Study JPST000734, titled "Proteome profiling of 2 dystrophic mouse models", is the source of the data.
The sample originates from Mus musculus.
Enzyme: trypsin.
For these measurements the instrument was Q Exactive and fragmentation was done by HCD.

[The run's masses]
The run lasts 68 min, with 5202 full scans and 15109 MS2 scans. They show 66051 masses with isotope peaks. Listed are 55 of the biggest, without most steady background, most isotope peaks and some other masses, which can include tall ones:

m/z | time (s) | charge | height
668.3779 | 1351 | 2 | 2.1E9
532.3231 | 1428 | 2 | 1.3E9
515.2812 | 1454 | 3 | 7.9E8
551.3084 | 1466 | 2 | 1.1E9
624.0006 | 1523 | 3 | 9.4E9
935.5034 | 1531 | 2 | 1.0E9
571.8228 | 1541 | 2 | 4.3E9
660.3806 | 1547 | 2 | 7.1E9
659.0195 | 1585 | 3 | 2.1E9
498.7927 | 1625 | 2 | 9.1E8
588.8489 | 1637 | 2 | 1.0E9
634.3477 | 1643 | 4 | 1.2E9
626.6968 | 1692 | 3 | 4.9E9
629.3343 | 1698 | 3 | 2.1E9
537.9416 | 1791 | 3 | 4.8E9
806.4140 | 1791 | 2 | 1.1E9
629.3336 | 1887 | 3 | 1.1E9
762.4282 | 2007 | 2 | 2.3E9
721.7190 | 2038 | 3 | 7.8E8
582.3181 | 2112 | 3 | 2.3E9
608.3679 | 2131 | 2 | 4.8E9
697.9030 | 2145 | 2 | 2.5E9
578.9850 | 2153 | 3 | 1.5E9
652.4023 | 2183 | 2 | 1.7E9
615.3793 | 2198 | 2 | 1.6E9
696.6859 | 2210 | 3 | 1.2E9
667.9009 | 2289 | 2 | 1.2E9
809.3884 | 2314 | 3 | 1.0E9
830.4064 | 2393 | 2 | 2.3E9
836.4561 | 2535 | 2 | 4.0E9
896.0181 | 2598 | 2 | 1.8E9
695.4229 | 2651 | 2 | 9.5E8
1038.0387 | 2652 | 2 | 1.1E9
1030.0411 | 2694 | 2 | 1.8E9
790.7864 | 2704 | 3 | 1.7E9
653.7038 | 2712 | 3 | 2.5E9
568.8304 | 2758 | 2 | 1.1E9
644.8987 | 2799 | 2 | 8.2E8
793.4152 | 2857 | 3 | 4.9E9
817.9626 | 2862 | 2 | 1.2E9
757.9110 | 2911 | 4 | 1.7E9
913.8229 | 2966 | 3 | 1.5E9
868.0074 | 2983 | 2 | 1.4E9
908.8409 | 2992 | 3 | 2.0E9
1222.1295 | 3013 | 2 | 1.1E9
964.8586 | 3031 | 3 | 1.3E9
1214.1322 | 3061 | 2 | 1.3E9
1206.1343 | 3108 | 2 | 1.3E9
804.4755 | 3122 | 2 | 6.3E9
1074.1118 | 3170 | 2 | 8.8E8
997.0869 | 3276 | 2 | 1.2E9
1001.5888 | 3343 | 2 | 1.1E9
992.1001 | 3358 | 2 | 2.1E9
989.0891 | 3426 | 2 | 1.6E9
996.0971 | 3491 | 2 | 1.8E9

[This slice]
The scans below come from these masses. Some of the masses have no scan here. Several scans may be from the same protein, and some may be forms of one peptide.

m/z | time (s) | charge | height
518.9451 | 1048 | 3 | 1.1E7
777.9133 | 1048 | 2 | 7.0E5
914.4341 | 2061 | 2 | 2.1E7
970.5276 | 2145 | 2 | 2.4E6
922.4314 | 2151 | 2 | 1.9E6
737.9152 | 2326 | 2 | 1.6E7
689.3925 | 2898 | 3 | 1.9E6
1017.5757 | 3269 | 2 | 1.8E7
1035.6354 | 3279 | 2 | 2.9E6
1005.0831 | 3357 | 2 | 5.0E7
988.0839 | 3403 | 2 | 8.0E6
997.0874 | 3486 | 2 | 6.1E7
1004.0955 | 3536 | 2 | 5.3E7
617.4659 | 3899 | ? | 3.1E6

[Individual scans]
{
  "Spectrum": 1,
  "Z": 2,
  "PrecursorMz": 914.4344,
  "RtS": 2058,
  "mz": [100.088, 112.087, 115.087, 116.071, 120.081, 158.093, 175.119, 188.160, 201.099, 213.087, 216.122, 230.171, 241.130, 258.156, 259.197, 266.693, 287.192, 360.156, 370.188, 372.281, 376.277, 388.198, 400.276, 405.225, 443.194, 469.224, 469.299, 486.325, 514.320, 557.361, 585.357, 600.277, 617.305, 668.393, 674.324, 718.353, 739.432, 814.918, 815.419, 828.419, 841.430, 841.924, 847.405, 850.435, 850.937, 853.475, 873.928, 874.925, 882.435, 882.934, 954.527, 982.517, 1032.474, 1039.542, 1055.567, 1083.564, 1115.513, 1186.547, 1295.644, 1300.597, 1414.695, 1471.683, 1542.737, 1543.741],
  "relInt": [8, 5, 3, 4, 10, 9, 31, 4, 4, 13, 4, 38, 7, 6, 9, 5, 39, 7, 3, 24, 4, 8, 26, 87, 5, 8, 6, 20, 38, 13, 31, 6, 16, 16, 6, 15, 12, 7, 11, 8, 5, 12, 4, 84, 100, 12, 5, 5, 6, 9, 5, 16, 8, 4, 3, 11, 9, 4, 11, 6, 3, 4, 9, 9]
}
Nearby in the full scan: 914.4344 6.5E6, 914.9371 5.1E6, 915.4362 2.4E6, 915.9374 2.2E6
Hits: {"(+229.16)-GLNAM(+15.99)ANETPDFM(+15.99)R": 0.90}
Source protein: Nebulin (Neb, A0A571BF58)
Fragment annotation:
* 175.119 = y1
* 469.224 = y3
* 287.192 = b1
* 400.276 = b2
* 514.320 = b3
* 585.357 = b4
* 158.093 = y1-NH3
* 258.156 = y2-CH4SO
* 405.225 = y3-CH4SO
* 617.305 = y5-CH4SO
* 718.353 = y6-CH4SO
* 1032.474 = y9-CH4SO
* 668.393 = b5-CH4SO
* 739.432 = b6-CH4SO
* 853.475 = b7-CH4SO
* 982.517 = b8-CH4SO
* 1083.564 = b9-CH4SO
* 1295.644 = b11-CH4SO
* 259.197 = a1
* 372.281 = a2
* 486.325 = a3
* 557.361 = a4
* 882.435 = precursor-CH4SO^2+
* 360.156 = internal PDF
* 112.087 = immonium R-NH3
* 120.081 = immonium F
* 230.171 = cleaved tag
* 882.934 = precursor-CH4SO^2+ isotope

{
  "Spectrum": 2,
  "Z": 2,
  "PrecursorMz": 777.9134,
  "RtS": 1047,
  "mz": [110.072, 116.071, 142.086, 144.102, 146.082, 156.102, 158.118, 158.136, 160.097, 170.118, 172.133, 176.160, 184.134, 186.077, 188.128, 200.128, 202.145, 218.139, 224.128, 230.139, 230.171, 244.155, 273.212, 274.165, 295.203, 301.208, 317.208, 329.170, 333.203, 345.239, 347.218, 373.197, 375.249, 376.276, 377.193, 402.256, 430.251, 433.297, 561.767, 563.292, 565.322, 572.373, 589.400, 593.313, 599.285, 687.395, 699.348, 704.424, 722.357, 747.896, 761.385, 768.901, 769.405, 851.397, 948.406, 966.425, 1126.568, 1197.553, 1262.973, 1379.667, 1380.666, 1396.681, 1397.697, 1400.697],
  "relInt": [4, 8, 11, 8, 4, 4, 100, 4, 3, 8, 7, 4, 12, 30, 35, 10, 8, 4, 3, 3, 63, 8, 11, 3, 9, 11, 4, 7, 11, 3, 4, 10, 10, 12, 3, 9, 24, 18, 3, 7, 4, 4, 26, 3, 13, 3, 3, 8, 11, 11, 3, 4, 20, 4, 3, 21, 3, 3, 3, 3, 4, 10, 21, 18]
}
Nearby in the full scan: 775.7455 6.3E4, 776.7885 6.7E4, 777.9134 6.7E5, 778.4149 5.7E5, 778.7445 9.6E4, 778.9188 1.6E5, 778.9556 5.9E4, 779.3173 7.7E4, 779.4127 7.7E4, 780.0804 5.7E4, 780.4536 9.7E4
Hits: {"(+229.16)-AEYEEDRGK(+229.16)": 0.99}
Source protein: Nebulin (Neb, A0A571BF58)
Fragment annotation:
* 376.276 = y1
* 433.297 = y2
* 589.400 = y3
* 704.424 = y4
* 563.292 = y7^2+
* 301.208 = b1
* 430.251 = b2
* 593.313 = b3
* 722.357 = b4
* 851.397 = b5
* 966.425 = b6
* 561.767 = b7^2+
* 572.373 = y3-NH3
* 687.395 = y4-NH3
* 948.406 = b6-H2O
* 273.212 = a1
* 402.256 = a2
* 565.322 = a3
* 768.901 = precursor-H2O^2+
* 769.405 = precursor-NH3^2+
* 230.171 = cleaved tag

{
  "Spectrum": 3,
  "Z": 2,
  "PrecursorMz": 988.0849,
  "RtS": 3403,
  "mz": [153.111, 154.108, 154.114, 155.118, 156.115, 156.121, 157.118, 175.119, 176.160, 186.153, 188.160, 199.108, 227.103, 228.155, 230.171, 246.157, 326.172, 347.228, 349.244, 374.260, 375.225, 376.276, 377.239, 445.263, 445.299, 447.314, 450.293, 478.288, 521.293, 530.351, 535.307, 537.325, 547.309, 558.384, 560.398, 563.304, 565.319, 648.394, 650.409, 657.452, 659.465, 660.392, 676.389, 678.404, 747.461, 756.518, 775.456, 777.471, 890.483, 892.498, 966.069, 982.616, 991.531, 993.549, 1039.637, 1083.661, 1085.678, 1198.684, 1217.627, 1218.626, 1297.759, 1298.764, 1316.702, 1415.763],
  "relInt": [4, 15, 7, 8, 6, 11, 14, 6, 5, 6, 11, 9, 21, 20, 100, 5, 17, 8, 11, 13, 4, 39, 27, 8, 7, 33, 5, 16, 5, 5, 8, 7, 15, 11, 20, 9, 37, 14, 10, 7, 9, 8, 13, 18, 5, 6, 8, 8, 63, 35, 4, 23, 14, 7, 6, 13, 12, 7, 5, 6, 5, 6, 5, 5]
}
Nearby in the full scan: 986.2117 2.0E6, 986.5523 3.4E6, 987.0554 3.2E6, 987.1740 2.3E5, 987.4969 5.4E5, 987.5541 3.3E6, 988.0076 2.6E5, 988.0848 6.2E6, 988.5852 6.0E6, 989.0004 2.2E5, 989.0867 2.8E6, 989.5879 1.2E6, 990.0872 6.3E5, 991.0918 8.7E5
Hits: {"(+229.16)-YT(-18.01)SIVDTPEVVLAK(+229.16)": 0.40, "(+229.16)-YTS(-18.01)IVDTPEVVLAK(+229.16)": 0.35}
Localization is not certain.
Source protein: Nebulin (Neb, A0A571BF58), if the peptide is right
Fragment annotation (top candidate):
* 376.276 = y1
* 447.314 = y2
* 560.398 = y3
* 659.465 = y4
* 1085.678 = y8
* 563.304 = b3
* 676.389 = b4
* 775.456 = b5
* 890.483 = b6
* 991.531 = b7
* 1217.627 = b9
* 1316.702 = b10
* 1415.763 = b11
* 535.307 = a3
* 648.394 = a4
* 747.461 = a5
* 326.172 = internal PEV
* 230.171 = cleaved tag
* 1218.626 = b9 isotope

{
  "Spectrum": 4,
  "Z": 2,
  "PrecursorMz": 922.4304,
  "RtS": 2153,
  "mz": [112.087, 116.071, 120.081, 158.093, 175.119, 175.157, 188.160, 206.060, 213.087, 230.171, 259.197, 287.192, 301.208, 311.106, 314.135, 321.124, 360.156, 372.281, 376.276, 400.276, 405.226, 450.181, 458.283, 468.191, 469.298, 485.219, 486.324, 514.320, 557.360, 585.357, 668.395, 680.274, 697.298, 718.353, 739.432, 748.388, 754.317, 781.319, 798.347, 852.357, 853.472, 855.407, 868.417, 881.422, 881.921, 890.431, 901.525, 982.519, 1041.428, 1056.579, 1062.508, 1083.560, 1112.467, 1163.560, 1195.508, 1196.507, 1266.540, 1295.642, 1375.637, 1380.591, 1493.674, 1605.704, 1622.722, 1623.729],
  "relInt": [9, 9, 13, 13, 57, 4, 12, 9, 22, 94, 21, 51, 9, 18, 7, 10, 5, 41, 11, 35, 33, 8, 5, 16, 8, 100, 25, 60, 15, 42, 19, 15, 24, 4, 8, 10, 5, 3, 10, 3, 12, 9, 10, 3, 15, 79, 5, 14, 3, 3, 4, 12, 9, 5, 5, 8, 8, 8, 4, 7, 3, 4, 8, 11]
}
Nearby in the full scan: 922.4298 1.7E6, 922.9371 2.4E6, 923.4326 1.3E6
Compared with scan 1, the neutral mass is about 15.99 Da heavier. The peaks in common include that scan's b1, b2, b3, b4 and y1. Shifted by that mass: that scan's y3 to 485.219.
Hits: {"(+229.16)-GLNAM(+15.99)ANETPDFM(+31.99)R": 0.90}
Source protein: Nebulin (Neb, A0A571BF58)
Fragment annotation:
* 175.119 = y1
* 485.219 = y3
* 697.298 = y5
* 798.347 = y6
* 1041.428 = y8
* 1112.467 = y9
* 287.192 = b1
* 400.276 = b2
* 514.320 = b3
* 585.357 = b4
* 158.093 = y1-NH3
* 321.124 = y2-NH3
* 468.191 = y3-NH3
* 680.274 = y5-NH3
* 781.319 = y6-NH3
* 1195.508 = y10-CH4SO
* 1266.540 = y11-CH4SO
* 1380.591 = y12-CH4SO
* 1493.674 = y13-CH4SO
* 668.395 = b5-CH4SO
* 739.432 = b6-CH4SO
* 853.472 = b7-CH4SO
* 982.519 = b8-CH4SO
* 1083.560 = b9-CH4SO
* 1295.642 = b11-CH4SO
* 259.197 = a1
* 372.281 = a2
* 486.324 = a3
* 557.360 = a4
* 890.431 = precursor-CH4SO^2+
* 213.087 = internal PD
* 311.106 = internal FM(+31.99)
* 314.135 = internal TPD
* 360.156 = internal PDF
* 112.087 = immonium R-NH3
* 120.081 = immonium F
* 230.171 = cleaved tag

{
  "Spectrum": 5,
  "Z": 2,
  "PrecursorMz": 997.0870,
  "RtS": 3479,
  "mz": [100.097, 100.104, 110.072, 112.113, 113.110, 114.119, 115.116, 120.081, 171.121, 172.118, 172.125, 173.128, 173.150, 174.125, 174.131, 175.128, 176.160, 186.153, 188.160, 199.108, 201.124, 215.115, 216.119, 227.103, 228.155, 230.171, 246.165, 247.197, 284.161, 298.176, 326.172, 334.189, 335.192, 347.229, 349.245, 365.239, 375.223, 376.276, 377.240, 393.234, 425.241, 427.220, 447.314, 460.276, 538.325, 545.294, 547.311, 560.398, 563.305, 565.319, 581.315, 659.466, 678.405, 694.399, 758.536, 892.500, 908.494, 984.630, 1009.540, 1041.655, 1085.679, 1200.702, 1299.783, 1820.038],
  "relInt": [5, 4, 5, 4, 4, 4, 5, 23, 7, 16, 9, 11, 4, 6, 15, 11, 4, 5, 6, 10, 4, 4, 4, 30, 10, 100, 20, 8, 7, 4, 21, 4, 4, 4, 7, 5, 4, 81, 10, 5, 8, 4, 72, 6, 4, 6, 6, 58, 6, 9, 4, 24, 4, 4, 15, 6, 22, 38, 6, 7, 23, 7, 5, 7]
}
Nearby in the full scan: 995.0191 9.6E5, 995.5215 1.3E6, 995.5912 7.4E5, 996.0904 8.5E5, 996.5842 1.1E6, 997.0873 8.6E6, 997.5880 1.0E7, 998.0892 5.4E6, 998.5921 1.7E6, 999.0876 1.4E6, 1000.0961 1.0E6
Hits: {"(+229.16)-YTSIVDTPEVVLAK(+229.16)": 0.99}
Source protein: Nebulin (Neb, A0A571BF58)
Fragment annotation:
* 376.276 = y1
* 447.314 = y2
* 560.398 = y3
* 659.466 = y4
* 758.536 = y5
* 984.630 = y7
* 1085.679 = y8
* 1200.702 = y9
* 1299.783 = y10
* 393.234 = b1
* 581.315 = b3
* 694.399 = b4
* 908.494 = b6
* 1009.540 = b7
* 563.305 = b3-H2O
* 365.239 = a1
* 173.128 = internal SI-CO
* 199.108 = internal TP
* 201.124 = internal SI
* 227.103 = internal PE
* 326.172 = internal PEV
* 425.241 = internal PEVV
* 427.220 = internal TPEV
* 538.325 = internal PEVVL
* 230.171 = cleaved tag

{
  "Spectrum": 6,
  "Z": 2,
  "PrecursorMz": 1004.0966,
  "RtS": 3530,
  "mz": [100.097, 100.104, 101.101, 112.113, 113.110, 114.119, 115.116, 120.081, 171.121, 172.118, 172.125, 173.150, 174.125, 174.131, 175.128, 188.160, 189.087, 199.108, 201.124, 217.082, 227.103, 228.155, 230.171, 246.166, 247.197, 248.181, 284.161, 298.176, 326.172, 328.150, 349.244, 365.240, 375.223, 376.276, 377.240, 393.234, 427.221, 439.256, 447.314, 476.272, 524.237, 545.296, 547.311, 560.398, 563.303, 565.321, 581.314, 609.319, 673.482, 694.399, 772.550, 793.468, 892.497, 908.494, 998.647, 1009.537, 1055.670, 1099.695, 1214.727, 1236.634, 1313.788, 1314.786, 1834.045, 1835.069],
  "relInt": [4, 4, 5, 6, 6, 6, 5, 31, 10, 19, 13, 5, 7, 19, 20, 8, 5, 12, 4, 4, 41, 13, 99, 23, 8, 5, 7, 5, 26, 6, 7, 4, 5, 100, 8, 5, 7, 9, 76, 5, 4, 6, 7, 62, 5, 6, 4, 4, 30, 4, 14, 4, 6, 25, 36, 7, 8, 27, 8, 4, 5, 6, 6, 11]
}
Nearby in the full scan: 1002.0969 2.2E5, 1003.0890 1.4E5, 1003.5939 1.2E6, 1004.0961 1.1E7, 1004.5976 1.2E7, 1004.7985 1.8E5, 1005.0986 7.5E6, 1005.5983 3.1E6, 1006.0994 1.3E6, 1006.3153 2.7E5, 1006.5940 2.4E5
Hits: no confident match

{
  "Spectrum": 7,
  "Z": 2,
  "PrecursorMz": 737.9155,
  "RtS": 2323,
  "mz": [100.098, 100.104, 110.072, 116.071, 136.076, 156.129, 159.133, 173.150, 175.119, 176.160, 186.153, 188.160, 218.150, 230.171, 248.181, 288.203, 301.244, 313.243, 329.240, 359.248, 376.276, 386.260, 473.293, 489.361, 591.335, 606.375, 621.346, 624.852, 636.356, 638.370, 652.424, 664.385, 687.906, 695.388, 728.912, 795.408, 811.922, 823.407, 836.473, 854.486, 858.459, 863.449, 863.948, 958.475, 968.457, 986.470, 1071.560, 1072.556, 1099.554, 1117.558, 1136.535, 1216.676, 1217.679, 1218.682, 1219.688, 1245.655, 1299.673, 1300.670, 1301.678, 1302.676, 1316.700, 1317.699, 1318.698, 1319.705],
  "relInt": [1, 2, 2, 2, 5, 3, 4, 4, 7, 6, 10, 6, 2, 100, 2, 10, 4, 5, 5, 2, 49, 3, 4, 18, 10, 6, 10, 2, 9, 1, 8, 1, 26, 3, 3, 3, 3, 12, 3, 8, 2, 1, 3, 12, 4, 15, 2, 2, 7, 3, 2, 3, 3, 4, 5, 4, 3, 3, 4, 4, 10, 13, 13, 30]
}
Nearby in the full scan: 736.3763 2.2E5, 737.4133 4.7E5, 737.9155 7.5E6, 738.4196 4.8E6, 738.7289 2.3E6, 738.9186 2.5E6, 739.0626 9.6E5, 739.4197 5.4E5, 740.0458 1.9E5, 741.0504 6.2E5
Hits: {"(+229.16)-YK(+100.02)DSYLK(+229.16)": 0.90}
Source protein: Nebulin (Neb, A0A571BF58)
Fragment annotation:
* 376.276 = y1
* 489.361 = y2
* 652.424 = y3
* 854.486 = y5
* 621.346 = b2
* 823.407 = b4
* 986.470 = b5
* 1099.554 = b6
* 359.248 = y1-NH3
* 836.473 = y5-H2O
* 968.457 = b5-H2O
* 795.408 = a4
* 958.475 = a5
* 1071.560 = a6
* 728.912 = precursor-H2O^2+
* 136.076 = immonium Y
* 230.171 = cleaved tag
* 1072.556 = a6 isotope

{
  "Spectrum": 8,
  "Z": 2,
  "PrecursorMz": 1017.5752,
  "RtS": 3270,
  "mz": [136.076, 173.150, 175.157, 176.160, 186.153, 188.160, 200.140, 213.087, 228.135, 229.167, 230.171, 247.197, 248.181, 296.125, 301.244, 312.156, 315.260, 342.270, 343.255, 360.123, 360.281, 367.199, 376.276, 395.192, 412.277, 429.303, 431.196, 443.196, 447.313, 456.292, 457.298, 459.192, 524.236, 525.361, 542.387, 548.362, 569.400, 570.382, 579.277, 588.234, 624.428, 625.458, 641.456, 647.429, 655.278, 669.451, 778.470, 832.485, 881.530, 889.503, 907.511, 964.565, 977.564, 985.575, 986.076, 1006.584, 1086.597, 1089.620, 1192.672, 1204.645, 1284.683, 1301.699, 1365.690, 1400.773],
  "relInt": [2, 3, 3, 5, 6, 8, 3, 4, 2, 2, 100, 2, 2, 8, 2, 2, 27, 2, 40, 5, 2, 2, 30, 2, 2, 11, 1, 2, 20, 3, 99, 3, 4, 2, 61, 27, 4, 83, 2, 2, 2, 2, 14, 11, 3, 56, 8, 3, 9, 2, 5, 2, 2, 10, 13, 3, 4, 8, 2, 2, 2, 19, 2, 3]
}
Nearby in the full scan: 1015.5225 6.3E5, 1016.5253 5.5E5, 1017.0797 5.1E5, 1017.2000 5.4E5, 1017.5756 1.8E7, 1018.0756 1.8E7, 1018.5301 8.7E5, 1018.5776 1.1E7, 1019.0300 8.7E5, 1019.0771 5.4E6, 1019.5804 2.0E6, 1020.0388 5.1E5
Hits: {"(+229.16)-INIVPDM(+15.99)VEMVTAK(+229.16)": 0.99}
Source protein: Nebulin (Neb, A0A571BF58)
Fragment annotation:
* 376.276 = y1
* 447.313 = y2
* 548.362 = y3
* 647.429 = y4
* 778.470 = y5
* 907.511 = y6
* 1006.584 = y7
* 1365.690 = y10
* 343.255 = b1
* 457.298 = b2
* 570.382 = b3
* 669.451 = b4
* 881.530 = b6
* 889.503 = y6-H2O
* 1089.620 = y8-CH4SO
* 1204.645 = y9-CH4SO
* 1301.699 = y10-CH4SO
* 1400.773 = y11-CH4SO
* 964.565 = b7-CH4SO
* 1192.672 = b9-CH4SO
* 315.260 = a1
* 429.303 = a2
* 542.387 = a3
* 641.456 = a4
* 985.575 = precursor-CH4SO^2+
* 200.140 = internal NI-CO
* 213.087 = internal PD
* 228.135 = internal NI
* 312.156 = internal VPD
* 360.123 = internal PDM(+15.99)
* 459.192 = internal VPDM(+15.99)
* 588.234 = internal PDM(+15.99)VE
* 230.171 = cleaved tag
* 986.076 = precursor-CH4SO^2+ isotope

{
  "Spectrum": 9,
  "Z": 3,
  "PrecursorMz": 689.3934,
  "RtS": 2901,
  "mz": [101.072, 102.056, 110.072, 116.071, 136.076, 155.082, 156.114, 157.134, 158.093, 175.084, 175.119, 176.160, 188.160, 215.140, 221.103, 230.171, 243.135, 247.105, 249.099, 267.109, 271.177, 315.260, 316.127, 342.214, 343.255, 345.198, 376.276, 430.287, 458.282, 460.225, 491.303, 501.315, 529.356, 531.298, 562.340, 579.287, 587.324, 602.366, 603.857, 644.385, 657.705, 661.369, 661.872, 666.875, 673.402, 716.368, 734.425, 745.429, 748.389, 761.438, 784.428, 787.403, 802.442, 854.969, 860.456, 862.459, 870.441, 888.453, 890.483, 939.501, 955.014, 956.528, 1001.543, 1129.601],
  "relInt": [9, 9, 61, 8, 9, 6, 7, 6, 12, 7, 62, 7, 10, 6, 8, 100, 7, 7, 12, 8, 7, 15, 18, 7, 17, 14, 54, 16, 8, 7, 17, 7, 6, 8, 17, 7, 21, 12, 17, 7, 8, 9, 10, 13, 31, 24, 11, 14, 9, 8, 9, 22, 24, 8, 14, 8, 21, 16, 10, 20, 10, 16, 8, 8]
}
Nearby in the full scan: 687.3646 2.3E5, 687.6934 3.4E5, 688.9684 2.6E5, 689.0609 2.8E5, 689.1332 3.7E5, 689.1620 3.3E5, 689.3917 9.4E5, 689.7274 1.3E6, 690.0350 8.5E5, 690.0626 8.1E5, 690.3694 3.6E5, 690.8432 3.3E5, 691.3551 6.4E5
Hits: {"(+229.16)-LSVTDDK(+229.16)DM(+31.99)VLALR": 0.90}
Source protein: Nebulin (Neb, A0A571BF58)
Fragment annotation:
* 175.119 = y1
* 734.425 = y6
* 603.857 = y8^2+
* 661.369 = y9^2+
* 862.459 = y13^2+
* 343.255 = b1
* 430.287 = b2
* 529.356 = b3
* 745.429 = b5
* 860.456 = b6
* 666.875 = b8^2+
* 748.389 = b9^2+
* 158.093 = y1-NH3
* 271.177 = y2-NH3
* 342.214 = y3-NH3
* 315.260 = a1
* 230.171 = cleaved tag
* 661.872 = y9^2+ isotope

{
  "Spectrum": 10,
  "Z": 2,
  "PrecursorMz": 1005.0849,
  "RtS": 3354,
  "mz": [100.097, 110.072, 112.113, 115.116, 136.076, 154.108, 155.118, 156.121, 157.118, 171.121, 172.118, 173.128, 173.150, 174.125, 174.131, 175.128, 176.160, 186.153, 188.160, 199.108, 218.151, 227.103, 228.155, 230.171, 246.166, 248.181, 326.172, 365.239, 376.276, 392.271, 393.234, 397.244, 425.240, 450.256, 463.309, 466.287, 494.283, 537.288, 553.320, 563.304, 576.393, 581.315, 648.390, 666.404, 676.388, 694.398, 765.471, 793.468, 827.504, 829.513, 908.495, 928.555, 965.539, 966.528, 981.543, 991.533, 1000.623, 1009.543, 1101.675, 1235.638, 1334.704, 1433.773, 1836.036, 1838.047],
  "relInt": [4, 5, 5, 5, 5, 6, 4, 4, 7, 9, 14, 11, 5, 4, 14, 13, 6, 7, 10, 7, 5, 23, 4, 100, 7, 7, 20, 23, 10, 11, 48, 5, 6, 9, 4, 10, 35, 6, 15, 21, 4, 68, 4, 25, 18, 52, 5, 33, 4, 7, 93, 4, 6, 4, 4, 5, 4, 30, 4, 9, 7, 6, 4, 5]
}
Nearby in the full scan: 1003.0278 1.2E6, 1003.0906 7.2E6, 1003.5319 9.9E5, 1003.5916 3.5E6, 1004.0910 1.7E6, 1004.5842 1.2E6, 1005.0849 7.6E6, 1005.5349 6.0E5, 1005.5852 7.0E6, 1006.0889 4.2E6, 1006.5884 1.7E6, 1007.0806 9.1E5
Hits: not identified

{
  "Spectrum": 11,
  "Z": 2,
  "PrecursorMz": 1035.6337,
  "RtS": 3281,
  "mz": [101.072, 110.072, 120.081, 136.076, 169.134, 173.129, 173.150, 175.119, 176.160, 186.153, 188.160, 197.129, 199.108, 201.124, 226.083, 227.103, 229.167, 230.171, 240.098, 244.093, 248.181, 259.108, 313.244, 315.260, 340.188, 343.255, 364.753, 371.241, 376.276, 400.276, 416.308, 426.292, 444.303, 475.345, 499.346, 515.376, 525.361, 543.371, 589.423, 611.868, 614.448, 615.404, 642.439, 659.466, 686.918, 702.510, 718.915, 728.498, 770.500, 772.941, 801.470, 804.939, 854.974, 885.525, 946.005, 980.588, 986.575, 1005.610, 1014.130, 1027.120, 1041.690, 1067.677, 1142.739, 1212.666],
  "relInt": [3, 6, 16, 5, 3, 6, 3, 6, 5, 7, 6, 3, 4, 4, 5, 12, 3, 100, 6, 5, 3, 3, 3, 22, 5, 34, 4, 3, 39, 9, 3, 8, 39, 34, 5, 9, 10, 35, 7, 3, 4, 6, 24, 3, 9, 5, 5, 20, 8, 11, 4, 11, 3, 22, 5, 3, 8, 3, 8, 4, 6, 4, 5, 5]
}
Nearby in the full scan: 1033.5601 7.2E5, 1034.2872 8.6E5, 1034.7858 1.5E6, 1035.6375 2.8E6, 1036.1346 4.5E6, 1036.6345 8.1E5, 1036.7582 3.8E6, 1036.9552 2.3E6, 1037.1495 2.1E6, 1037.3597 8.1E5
Hits: {"(+229.16)-ITVVQDTPEILRVK(+229.16) picked at isotope +1": 0.90}
Source protein: Nebulin (Neb, A0A571BF58)
Fragment annotation:
* 376.276 = y1
* 475.345 = y2
* 343.255 = b1
* 444.303 = b2
* 543.371 = b3
* 642.439 = b4
* 770.500 = b5
* 885.525 = b6
* 986.575 = b7
* 1212.666 = b9
* 426.292 = b2-H2O
* 525.361 = b3-H2O
* 315.260 = a1
* 416.308 = a2
* 515.376 = a3
* 614.448 = a4
* 173.129 = internal TV-CO
* 199.108 = internal TP
* 201.124 = internal TV
* 227.103 = internal PE
* 244.093 = internal QD
* 340.188 = internal PEI
* 101.072 = immonium Q
* 230.171 = cleaved tag

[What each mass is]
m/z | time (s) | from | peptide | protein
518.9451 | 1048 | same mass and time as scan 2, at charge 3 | (+229.16)-AEYEEDRGK(+229.16) | Neb
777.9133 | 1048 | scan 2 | (+229.16)-AEYEEDRGK(+229.16) | Neb
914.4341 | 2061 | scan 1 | (+229.16)-GLNAM(+15.99)ANETPDFM(+15.99)R | Neb
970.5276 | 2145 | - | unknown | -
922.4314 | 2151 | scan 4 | (+229.16)-GLNAM(+15.99)ANETPDFM(+31.99)R | Neb
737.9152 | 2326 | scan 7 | (+229.16)-YK(+100.02)DSYLK(+229.16) | Neb
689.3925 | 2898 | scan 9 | (+229.16)-LSVTDDK(+229.16)DM(+31.99)VLALR | Neb
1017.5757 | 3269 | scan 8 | (+229.16)-INIVPDM(+15.99)VEMVTAK(+229.16) | Neb
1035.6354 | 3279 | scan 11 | (+229.16)-ITVVQDTPEILRVK(+229.16) picked at isotope +1 | Neb
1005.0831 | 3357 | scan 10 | unknown | -
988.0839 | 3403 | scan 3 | (+229.16)-YT(-18.01)SIVDTPEVVLAK(+229.16) (only a guess) | Neb, if the peptide is right
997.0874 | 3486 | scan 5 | (+229.16)-YTSIVDTPEVVLAK(+229.16) | Neb
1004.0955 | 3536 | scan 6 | unknown | -
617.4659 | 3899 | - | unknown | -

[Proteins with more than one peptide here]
- Scans 1, 2, 4, 5, 7, 8, 9 and 11: 7 peptides of Nebulin (Neb, A0A571BF58). These scans cover residues 417-423, 455-463, 4638-4651, 5513-5526, 6353-6366, 6782-6795 and 6889-6902 of its 7523 residues. Scan 3 may belong here too.